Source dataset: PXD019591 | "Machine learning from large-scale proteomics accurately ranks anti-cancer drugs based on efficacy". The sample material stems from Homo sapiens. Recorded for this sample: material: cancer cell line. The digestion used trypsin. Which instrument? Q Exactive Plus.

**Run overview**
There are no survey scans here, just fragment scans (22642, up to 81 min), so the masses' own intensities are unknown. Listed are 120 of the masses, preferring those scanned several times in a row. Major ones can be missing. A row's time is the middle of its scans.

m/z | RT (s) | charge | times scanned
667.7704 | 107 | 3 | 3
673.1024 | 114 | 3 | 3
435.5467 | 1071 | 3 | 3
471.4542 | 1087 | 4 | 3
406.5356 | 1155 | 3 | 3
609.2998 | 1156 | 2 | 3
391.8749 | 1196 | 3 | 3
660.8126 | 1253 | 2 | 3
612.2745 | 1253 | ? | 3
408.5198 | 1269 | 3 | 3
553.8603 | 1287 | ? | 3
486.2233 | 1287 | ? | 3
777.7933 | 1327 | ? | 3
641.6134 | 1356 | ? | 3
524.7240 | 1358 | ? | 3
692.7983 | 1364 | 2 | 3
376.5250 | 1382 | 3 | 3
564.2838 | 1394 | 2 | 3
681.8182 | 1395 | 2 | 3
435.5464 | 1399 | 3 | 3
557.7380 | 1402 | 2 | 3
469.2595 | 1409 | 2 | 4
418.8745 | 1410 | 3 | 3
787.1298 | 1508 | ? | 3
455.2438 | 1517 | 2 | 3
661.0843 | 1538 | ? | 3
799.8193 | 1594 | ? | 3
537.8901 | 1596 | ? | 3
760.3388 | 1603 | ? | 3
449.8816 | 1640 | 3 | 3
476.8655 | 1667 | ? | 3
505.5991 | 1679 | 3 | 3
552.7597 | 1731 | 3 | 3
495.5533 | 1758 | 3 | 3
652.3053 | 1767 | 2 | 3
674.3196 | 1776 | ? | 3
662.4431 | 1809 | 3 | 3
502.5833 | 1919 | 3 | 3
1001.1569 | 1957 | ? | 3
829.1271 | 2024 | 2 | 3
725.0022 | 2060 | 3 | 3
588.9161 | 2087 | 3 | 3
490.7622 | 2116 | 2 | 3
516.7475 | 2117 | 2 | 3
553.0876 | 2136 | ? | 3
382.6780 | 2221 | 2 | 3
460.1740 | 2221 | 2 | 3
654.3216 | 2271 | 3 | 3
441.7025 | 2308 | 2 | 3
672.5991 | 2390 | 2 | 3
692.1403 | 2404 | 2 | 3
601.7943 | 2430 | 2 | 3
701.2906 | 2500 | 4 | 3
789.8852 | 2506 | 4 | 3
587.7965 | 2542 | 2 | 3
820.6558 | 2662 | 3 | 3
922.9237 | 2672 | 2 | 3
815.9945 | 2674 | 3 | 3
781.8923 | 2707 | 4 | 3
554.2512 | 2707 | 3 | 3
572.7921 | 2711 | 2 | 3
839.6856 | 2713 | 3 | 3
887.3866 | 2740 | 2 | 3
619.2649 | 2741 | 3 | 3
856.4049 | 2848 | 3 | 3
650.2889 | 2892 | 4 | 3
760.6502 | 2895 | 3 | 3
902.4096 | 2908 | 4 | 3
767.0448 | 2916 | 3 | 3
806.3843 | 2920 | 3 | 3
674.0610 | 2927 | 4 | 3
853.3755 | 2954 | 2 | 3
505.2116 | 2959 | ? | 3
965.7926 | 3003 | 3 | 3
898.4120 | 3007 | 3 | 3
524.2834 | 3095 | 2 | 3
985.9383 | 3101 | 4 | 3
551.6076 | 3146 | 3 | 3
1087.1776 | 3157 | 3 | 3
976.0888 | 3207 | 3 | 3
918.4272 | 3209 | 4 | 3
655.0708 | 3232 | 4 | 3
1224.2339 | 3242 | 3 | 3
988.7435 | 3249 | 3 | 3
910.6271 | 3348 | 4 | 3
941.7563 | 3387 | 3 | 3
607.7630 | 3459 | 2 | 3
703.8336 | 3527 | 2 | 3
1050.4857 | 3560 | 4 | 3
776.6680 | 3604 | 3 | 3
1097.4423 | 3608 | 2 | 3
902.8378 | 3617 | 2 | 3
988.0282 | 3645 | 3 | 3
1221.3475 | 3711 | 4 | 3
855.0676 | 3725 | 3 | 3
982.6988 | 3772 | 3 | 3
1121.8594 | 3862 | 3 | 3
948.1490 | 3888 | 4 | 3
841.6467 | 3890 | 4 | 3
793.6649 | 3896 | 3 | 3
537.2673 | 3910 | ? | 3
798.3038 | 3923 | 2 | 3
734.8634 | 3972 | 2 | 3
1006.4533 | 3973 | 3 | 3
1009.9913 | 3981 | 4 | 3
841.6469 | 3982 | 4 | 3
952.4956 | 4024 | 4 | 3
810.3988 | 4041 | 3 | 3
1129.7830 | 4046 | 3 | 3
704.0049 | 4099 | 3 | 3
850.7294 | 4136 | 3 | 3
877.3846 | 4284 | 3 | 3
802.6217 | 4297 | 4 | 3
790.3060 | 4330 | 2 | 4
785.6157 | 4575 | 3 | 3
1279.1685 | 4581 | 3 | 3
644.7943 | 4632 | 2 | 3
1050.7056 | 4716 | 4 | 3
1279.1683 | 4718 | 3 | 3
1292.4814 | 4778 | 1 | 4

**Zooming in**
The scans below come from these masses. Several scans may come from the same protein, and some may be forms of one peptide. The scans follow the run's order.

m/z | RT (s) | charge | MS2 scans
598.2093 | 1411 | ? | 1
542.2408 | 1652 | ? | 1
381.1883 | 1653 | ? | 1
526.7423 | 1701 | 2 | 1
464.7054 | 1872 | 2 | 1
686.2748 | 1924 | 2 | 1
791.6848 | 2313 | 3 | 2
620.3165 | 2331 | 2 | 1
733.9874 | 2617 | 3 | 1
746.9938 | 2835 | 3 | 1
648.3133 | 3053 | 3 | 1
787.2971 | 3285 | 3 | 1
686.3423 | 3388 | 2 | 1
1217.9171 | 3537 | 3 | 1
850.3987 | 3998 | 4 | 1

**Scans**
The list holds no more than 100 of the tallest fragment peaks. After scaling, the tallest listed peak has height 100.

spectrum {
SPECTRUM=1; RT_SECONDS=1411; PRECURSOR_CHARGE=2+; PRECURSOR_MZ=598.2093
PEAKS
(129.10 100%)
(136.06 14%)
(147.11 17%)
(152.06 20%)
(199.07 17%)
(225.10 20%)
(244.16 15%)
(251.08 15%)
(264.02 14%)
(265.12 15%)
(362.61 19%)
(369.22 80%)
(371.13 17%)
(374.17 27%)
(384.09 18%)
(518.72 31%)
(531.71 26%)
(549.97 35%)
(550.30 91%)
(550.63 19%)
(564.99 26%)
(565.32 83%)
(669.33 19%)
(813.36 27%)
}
Proposed sequence: SGAAS(+79.97)M(+15.99)PSS(+79.97)PK
Confidence in the match: 25%
Lower-ranked matches: SGAAS(+79.97)M(+15.99)PS(+79.97)SPK (prob. 10%); SGAASM(+15.99)PS(+79.97)S(+79.97)PK (prob. 10%); S(+79.97)GAASM(+15.99)PSS(+79.97)PK (prob. 5%)
Too few site-determining ions to place the modification firmly.
Protein: Pleckstrin homology-like domain family B member 2 (PHLDB2, Q86SQ0), if the peptide is right
Fragment annotation under the best match: 129.10 y1-H2O; 147.11 y1; 244.16 y2

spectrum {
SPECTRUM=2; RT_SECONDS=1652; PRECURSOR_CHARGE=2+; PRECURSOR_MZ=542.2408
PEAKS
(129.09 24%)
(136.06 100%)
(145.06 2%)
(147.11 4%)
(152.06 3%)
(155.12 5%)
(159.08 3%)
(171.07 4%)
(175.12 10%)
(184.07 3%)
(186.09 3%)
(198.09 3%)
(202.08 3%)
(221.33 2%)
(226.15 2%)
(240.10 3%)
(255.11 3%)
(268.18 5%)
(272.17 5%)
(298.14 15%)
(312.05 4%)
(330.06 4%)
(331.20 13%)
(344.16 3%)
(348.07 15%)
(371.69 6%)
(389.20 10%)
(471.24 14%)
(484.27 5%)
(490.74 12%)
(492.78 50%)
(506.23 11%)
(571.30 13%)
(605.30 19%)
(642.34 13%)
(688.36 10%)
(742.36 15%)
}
Proposed sequence: KPVT(+79.97)VHS(+79.97)R
Confidence in the match: 85%
Lower-ranked matches: PKVT(+79.97)VHS(+79.97)R (prob. 10%)
These differ by one swap of neighbours.
Protein: Large ribosomal subunit protein eL19 (RPL19, P84098)
Fragment annotation under the best match: 175.12 y1; 226.15 b2; 371.69 b6^2+; 506.23 b4; 605.30 b5; 742.36 b6

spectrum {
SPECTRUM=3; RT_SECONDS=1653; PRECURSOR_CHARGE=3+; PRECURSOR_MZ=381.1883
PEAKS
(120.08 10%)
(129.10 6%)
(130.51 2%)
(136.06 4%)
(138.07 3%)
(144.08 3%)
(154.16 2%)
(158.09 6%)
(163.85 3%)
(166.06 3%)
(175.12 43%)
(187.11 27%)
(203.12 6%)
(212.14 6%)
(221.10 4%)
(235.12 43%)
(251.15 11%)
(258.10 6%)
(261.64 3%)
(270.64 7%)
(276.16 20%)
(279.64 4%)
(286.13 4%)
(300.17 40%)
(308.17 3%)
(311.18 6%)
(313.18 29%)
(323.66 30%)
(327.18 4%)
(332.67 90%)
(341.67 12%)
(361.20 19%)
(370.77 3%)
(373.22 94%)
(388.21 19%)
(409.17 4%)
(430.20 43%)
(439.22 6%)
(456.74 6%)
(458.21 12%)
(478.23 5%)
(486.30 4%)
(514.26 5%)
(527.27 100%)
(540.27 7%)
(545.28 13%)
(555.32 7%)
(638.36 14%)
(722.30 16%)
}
Proposed sequence: LHHTS(+79.97)LPTR
Confidence in the match: 80%
Lower-ranked matches: LHHT(+79.97)SLPTR (prob. 20%)
Too few site-determining ions to place the modification firmly.
Protein: GRB2-associated-binding protein 3 (GAB3, Q8WWW8)
Fragment annotation under the best match: 158.09 y1-NH3; 175.12 y1; 187.11 y3^2+; 251.15 b2; 276.16 y2; 279.64 b5-H3PO4^2+; 373.22 y3; 388.21 b3; 486.30 y4; 555.32 y5-H3PO4

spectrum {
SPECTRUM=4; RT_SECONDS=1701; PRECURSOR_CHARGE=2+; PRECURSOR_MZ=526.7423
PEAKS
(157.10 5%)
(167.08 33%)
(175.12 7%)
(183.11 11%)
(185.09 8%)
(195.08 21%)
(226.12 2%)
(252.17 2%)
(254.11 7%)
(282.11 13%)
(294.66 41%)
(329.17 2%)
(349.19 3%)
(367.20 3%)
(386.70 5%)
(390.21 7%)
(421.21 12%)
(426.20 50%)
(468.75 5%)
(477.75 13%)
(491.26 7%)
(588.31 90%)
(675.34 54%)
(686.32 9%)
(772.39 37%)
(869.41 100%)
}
Proposed sequence: LS(+79.97)PSPTSQR
Confidence in the match: 99%
Lower-ranked matches: none
Protein: Prelamin-A/C (LMNA, P02545)
Fragment annotation: 157.10 internal PS-CO; 167.08 internal PS-H2O; 175.12 y1; 183.11 b2-H3PO4; 185.09 internal PS; 294.66 y5^2+; 329.17 y6-H2O^2+; 367.20 b4-H3PO4; 386.70 y7^2+; 390.21 y3; 421.21 y8-H3PO4^2+; 477.75 precursor-H3PO4^2+; 491.26 y4; 588.31 y5; 675.34 y6; 772.39 y7

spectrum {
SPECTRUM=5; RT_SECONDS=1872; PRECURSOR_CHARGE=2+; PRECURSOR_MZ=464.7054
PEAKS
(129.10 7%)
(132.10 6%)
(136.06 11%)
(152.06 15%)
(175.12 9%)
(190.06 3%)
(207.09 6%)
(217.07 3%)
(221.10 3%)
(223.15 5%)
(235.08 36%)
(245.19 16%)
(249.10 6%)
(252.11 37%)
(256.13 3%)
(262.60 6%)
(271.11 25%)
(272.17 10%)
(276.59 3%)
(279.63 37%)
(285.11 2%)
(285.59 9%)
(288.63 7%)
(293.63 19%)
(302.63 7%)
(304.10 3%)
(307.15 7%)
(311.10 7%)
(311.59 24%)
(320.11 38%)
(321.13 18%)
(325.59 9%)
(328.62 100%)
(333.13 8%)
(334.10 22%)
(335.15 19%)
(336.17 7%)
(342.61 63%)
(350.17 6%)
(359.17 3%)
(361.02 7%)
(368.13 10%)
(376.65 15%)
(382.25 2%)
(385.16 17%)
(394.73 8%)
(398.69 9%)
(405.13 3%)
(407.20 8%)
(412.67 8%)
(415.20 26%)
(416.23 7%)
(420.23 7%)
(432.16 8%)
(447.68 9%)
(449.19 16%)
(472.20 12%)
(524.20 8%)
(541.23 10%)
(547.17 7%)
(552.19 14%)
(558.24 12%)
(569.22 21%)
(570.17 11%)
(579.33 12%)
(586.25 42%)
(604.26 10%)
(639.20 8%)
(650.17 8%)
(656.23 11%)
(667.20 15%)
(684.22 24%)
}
Proposed sequence: NHS(+79.97)QHIL
Confidence in the match: 99%
Lower-ranked matches: none
Protein: Rho GTPase-activating protein 15 (ARHGAP15, Q53QZ3)
Fragment annotation: 132.10 y1; 235.08 b2-NH3; 245.19 y2; 252.11 b2; 293.63 b5-H3PO4^2+; 321.13 b3-H3PO4; 334.10 b5-NH3^2+; 342.61 b5^2+; 350.17 b6-H3PO4^2+; 382.25 y3; 449.19 b4-H3PO4; 547.17 b4; 579.33 y5-H3PO4; 586.25 b5-H3PO4; 656.23 a5; 667.20 b5-NH3; 684.22 b5

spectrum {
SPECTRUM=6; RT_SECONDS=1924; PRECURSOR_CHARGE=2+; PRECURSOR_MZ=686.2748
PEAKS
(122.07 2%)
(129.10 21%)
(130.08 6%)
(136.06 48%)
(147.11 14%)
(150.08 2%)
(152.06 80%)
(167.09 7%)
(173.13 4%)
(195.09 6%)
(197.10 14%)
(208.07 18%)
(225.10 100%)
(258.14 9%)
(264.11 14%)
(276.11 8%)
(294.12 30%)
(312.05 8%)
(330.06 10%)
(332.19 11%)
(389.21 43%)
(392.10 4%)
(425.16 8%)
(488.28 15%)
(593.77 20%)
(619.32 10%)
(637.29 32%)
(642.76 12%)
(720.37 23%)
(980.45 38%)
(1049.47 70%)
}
Proposed sequence: SHS(+79.97)METMVGGQK
Confidence in the match: 99%
Lower-ranked matches: none
Protein: Rap1 GTPase-activating protein 2 (RAP1GAP2, Q684P5)
Fragment annotation: 129.10 y1-H2O; 130.08 y1-NH3; 147.11 y1; 197.10 a2; 225.10 b2; 258.14 y2-NH3; 294.12 b3-H3PO4; 332.19 y3; 389.21 y4; 392.10 b3; 425.16 b4-H3PO4; 488.28 y5; 593.77 y11-H3PO4^2+; 619.32 y6; 637.29 precursor-H3PO4^2+; 642.76 y11^2+; 720.37 y7; 980.45 y9; 1049.47 y10-H3PO4

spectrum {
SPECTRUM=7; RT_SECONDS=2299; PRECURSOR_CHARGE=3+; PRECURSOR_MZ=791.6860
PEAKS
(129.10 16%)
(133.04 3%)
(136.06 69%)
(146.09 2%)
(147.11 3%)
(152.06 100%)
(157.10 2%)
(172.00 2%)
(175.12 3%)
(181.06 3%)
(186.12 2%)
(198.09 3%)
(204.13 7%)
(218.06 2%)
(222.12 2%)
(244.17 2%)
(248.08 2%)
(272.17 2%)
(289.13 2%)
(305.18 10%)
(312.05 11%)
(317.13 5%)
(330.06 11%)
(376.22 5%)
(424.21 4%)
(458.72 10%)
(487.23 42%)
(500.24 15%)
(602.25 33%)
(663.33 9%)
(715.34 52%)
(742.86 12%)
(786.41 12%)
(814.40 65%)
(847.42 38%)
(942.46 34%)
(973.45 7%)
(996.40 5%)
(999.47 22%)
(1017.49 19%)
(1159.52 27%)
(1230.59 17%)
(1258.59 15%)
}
Proposed sequence: RQDSDLVQC(+57.02)GVTS(+79.97)PSSAEATGK
Confidence in the match: 99%
Lower-ranked matches: none
Protein: Chromobox protein homolog 8 (CBX8, Q9HC52)
Fragment annotation: 129.10 y1-H2O; 133.04 imm C(cam); 147.11 y1; 157.10 internal GV; 186.12 y2-H2O; 204.13 y2; 218.06 internal C(+57.02)G; 305.18 y3; 317.13 internal C(+57.02)GV; 376.22 y4; 424.21 y9^2+; 458.72 y10-H3PO4^2+; 487.23 b4; 602.25 b5; 663.33 y7; 715.34 b6; 786.41 a7; 814.40 b7; 847.42 y9; 942.46 b8; 996.40 y10-H2O; 1017.49 y11-H3PO4; 1159.52 b10; 1230.59 a11; 1258.59 b11

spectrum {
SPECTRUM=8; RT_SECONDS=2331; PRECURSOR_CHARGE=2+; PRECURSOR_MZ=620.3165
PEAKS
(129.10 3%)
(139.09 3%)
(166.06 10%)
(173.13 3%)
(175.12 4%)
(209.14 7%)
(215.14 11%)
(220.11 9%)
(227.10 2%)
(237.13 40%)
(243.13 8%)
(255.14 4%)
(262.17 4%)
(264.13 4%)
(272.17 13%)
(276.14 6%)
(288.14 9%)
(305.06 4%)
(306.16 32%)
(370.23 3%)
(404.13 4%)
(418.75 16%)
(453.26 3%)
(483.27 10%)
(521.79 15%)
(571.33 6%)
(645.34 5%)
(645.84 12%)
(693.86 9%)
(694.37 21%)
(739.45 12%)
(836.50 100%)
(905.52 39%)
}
Proposed sequence: VHS(+79.97)PPASLVPR
Confidence in the match: 99%
Lower-ranked matches: none
Protein: Mini-chromosome maintenance complex-binding protein (MCMBP, Q9BTE3)
Fragment annotation: 175.12 y1; 209.14 a2; 237.13 b2; 255.14 y2-NH3; 272.17 y2; 305.06 internal HS(+79.97); 306.16 b3-H3PO4; 370.23 y7^2+; 404.13 b3; 418.75 y8^2+; 453.26 y9-H3PO4^2+; 521.79 y10-H3PO4^2+; 571.33 precursor-H3PO4^2+; 739.45 y7; 836.50 y8; 905.52 y9-H3PO4

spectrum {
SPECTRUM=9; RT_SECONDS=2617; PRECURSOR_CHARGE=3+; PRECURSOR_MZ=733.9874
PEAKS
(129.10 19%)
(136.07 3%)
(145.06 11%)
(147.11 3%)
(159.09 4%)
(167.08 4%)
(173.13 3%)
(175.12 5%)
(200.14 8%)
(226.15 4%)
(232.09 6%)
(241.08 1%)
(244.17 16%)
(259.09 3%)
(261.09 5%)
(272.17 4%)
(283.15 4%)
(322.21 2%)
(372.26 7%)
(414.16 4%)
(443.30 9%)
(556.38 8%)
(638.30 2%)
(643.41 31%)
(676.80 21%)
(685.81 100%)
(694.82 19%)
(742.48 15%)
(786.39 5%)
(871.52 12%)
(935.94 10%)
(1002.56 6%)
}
Proposed sequence: SGSPSDNS(+79.97)GAEEMEVSLAKPK
Confidence in the match: 90%
Lower-ranked matches: SGSPS(+79.97)DNSGAEEMEVSLAKPK (prob. 10%)
Too few site-determining ions to place the modification firmly.
Protein: RAC-alpha serine/threonine-protein kinase (AKT1, P31749)
Fragment annotation under the best match: 129.10 y1-H2O; 145.06 b2; 147.11 y1; 200.14 internal AK; 226.15 y2-H2O; 232.09 b3; 241.08 internal EE-H2O; 244.17 y2; 259.09 internal EE; 261.09 internal EM; 322.21 y6^2+; 372.26 y3; 414.16 internal PSDN; 443.30 y4; 556.38 y5; 643.41 y6; 742.48 y7; 786.39 y15-H3PO4^2+; 871.52 y8; 935.94 y18-H3PO4^2+; 1002.56 y9

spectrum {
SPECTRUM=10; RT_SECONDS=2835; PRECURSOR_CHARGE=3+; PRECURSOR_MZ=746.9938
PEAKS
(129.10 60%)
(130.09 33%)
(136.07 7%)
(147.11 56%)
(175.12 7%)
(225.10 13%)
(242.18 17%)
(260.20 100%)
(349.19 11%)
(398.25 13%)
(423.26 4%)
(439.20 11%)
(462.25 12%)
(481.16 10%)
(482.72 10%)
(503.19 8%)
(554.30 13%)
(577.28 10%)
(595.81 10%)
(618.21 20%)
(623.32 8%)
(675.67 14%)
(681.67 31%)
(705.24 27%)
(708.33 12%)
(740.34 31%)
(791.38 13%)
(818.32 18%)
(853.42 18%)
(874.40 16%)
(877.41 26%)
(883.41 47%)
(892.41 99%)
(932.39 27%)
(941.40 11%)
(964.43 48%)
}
Proposed sequence: IQRSS(+79.97)S(+79.97)TELLSHYDSDIK
Confidence in the match: 30%
Lower-ranked matches: IQRS(+79.97)SS(+79.97)TELLSHYDSDIK (prob. 20%); IQRSS(+79.97)ST(+79.97)ELLSHYDSDIK (prob. 20%); IQRS(+79.97)SST(+79.97)ELLSHYDSDIK (prob. 15%)
Too few site-determining ions to place the modification firmly.
Protein: Rho GTPase-activating protein 15 (ARHGAP15, Q53QZ3)
Fragment annotation under the best match: 129.10 y1-H2O; 130.09 y1-NH3; 147.11 y1; 225.10 internal SH; 242.18 y2-H2O; 260.20 y2; 398.25 b3; 439.20 y7^2+; 462.25 y4; 481.16 internal YDSD; 482.72 y8^2+; 503.19 internal SHYD; 554.30 b5-H3PO4; 577.28 y5; 595.81 y10^2+; 740.34 y6; 877.41 y7; 941.40 b16-H3PO4^2+; 964.43 y8

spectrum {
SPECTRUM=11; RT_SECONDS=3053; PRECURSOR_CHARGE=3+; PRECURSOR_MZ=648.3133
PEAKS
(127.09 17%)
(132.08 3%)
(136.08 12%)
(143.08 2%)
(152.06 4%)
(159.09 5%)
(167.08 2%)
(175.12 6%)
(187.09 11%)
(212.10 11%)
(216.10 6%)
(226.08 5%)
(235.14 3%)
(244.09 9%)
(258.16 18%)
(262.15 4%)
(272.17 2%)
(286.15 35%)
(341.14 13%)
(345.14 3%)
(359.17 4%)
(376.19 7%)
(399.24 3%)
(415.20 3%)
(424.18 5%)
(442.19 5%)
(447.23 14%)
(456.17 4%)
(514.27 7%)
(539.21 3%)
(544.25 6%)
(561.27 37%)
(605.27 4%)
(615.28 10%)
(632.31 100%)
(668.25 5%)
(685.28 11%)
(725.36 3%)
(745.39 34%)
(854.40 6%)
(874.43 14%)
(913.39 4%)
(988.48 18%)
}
Proposed sequence: VWLDPNETNEIANANSR
Confidence in the match: 99%
Lower-ranked matches: none
Protein: Large ribosomal subunit protein eL19 (RPL19, P84098)
Fragment annotation: 159.09 imm W; 175.12 y1; 212.10 internal PN; 216.10 internal TN; 226.08 internal NE-H2O; 244.09 internal NE; 258.16 a2; 262.15 y2; 286.15 b2; 341.14 internal PNE; 345.14 internal NET; 359.17 y3-NH3; 376.19 y3; 399.24 b3; 415.20 internal WLD; 442.19 internal PNET; 447.23 y4; 456.17 internal DPNE; 514.27 b4; 544.25 y5-NH3; 561.27 y5; 615.28 y6-NH3; 632.31 y6; 685.28 internal PNETNE; 725.36 b6; 745.39 y7; 854.40 b7; 874.43 y8; 988.48 y9

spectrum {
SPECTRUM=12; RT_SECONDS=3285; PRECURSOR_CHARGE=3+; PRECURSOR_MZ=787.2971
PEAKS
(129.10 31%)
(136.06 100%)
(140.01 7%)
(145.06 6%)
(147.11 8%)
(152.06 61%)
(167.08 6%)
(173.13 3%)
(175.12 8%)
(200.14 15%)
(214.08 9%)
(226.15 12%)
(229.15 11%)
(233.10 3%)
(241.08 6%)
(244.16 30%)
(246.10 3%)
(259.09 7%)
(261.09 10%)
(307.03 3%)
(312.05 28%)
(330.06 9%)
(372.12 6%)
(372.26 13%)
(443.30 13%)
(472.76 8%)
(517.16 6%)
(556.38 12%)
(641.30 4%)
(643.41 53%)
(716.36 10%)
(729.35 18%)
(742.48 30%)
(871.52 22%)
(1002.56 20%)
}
Against scan 9, this peptide measures about 159.93 Da heavier. Shared peaks include scan 9's y2, y3, y4, y5, y6, y7, y8 and y9.
Proposed sequence: SGS(+79.97)PS(+79.97)DNS(+79.97)GAEEMEVSLAKPK
Confidence in the match: 95%
Lower-ranked matches: none
Protein: RAC-alpha serine/threonine-protein kinase (AKT1, P31749)
Fragment annotation: 129.10 y1-H2O; 145.06 b2; 147.11 y1; 214.08 b3-H3PO4; 226.15 y2-H2O; 244.16 y2; 372.26 y3; 443.30 y4; 556.38 y5; 643.41 y6; 742.48 y7; 871.52 y8; 1002.56 y9

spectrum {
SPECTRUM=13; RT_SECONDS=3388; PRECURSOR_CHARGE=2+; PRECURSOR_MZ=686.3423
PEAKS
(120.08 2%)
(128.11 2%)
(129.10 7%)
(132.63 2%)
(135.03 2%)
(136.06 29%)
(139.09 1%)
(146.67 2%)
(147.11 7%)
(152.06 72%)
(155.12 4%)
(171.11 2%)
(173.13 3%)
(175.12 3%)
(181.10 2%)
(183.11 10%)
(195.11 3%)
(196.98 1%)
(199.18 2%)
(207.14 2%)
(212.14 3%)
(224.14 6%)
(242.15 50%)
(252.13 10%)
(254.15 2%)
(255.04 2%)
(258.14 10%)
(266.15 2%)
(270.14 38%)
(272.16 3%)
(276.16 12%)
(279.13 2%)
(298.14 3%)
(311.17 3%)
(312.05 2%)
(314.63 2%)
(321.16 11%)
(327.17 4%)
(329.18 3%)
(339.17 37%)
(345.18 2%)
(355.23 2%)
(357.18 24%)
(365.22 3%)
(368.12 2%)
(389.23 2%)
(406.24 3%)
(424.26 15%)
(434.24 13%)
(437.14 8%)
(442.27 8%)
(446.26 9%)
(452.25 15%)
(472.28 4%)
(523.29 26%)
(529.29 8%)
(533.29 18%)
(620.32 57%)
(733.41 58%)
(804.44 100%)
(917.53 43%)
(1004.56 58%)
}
Proposed sequence: SS(+79.97)LSIALSSGLEK
Confidence in the match: 55%
Lower-ranked matches: S(+79.97)SLSIALSSGLEK (prob. 45%)
Too few site-determining ions to place the modification firmly.
Protein: Rab11 family-interacting protein 5 (RAB11FIP5, Q9BXF6)
Fragment annotation under the best match: 129.10 y1-H2O; 147.11 y1; 171.11 internal GL; 254.15 internal SIA-H2O; 255.04 b2; 258.14 y2-H2O; 270.14 b3-H3PO4; 272.16 internal SIA; 276.16 y2; 345.18 internal LSSG; 357.18 b4-H3PO4; 368.12 b3; 437.14 b4-H2O; 446.26 y4; 533.29 y5; 620.32 y6; 733.41 y7; 804.44 y8; 917.53 y9; 1004.56 y10

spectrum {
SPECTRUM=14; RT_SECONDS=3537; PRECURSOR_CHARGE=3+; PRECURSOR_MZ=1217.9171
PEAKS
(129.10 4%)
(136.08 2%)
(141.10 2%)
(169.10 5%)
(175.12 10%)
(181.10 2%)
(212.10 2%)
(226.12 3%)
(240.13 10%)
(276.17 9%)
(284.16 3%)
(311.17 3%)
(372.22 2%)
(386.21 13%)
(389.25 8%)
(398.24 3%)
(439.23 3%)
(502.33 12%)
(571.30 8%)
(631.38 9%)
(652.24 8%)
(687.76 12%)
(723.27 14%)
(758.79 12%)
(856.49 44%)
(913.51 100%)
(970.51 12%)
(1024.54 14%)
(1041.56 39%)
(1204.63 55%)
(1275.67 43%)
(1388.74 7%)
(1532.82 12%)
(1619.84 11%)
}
Proposed sequence: KS(+79.97)SLTQSNTSLGSDSTLSSASGSLAYQGPGAELLTR
Confidence in the match: 10%
Lower-ranked matches: KSS(+79.97)LTQSNTSLGSDSTLSSASGSLAYQGPGAELLTR (prob. 10%); KSSLTQS(+79.97)NTSLGSDSTLSSASGSLAYQGPGAELLTR (prob. 10%); KSSLTQSNTS(+79.97)LGSDSTLSSASGSLAYQGPGAELLTR (prob. 10%)
Too few site-determining ions to place the modification firmly.
Protein: Rab11 family-interacting protein 5 (RAB11FIP5, Q9BXF6), if the peptide is right
Fragment annotation under the best match: 136.08 imm Y; 175.12 y1; 212.10 internal GPG; 226.12 internal PGA; 276.17 y2; 372.22 y3-NH3; 389.25 y3; 398.24 b4-H3PO4; 502.33 y4; 631.38 y5; 856.49 y8; 913.51 y9; 1024.54 y10-NH3; 1041.56 y10; 1204.63 y11; 1275.67 y12; 1388.74 y13; 1532.82 y15; 1619.84 y16

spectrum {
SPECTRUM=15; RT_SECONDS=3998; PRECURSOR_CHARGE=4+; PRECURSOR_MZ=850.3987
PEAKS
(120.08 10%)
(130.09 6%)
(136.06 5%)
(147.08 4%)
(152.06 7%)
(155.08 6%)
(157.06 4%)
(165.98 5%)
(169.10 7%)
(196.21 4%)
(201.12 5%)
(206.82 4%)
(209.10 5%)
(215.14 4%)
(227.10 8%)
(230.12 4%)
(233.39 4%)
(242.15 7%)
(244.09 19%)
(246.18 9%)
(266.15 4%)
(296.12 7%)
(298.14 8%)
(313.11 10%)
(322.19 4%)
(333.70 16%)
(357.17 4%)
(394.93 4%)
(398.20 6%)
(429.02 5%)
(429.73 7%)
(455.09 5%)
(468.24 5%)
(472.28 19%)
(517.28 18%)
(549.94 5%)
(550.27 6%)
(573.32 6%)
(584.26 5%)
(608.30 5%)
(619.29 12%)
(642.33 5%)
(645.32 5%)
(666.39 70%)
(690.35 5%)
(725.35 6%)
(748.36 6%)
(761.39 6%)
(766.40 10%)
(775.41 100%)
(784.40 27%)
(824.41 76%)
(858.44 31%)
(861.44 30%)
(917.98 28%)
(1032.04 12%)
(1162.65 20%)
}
Proposed sequence: unidentified

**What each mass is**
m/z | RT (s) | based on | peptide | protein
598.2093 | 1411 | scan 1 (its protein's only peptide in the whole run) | SGAAS(+79.97)M(+15.99)PSS(+79.97)PK (only a guess) | PHLDB2, if the peptide is right (rests on one peptide)
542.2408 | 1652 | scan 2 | KPVT(+79.97)VHS(+79.97)R | RPL19
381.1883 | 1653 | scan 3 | LHHTS(+79.97)LPTR (site uncertain) | GAB3
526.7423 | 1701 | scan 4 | LS(+79.97)PSPTSQR | LMNA
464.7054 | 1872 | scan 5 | NHS(+79.97)QHIL | ARHGAP15
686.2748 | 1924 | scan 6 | SHS(+79.97)METMVGGQK | RAP1GAP2
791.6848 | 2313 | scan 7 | RQDSDLVQC(+57.02)GVTS(+79.97)PSSAEATGK | CBX8
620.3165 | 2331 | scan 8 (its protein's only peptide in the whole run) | VHS(+79.97)PPASLVPR | MCMBP (rests on one peptide)
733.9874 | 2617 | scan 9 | SGSPSDNS(+79.97)GAEEMEVSLAKPK (site uncertain) | AKT1
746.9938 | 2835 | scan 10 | IQRSS(+79.97)S(+79.97)TELLSHYDSDIK (site uncertain) | ARHGAP15
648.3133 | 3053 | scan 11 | VWLDPNETNEIANANSR | RPL19
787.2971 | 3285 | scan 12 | SGS(+79.97)PS(+79.97)DNS(+79.97)GAEEMEVSLAKPK | AKT1
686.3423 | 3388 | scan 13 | SS(+79.97)LSIALSSGLEK (site uncertain) | RAB11FIP5
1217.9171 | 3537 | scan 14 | KS(+79.97)SLTQSNTSLGSDSTLSSASGSLAYQGPGAELLTR (only a guess) | RAB11FIP5, if the peptide is right
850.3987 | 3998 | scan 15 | unassigned | -

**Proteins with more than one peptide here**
- Scans 2 and 11: 2 peptides of Large ribosomal subunit protein eL19 (RPL19, P84098). These scans cover residues 22-38 and 53-60 of its 196 residues.
- Scans 5 and 10: 2 peptides of Rho GTPase-activating protein 15 (ARHGAP15, Q53QZ3). These scans cover residues 62-68 and 207-224 of its 475 residues.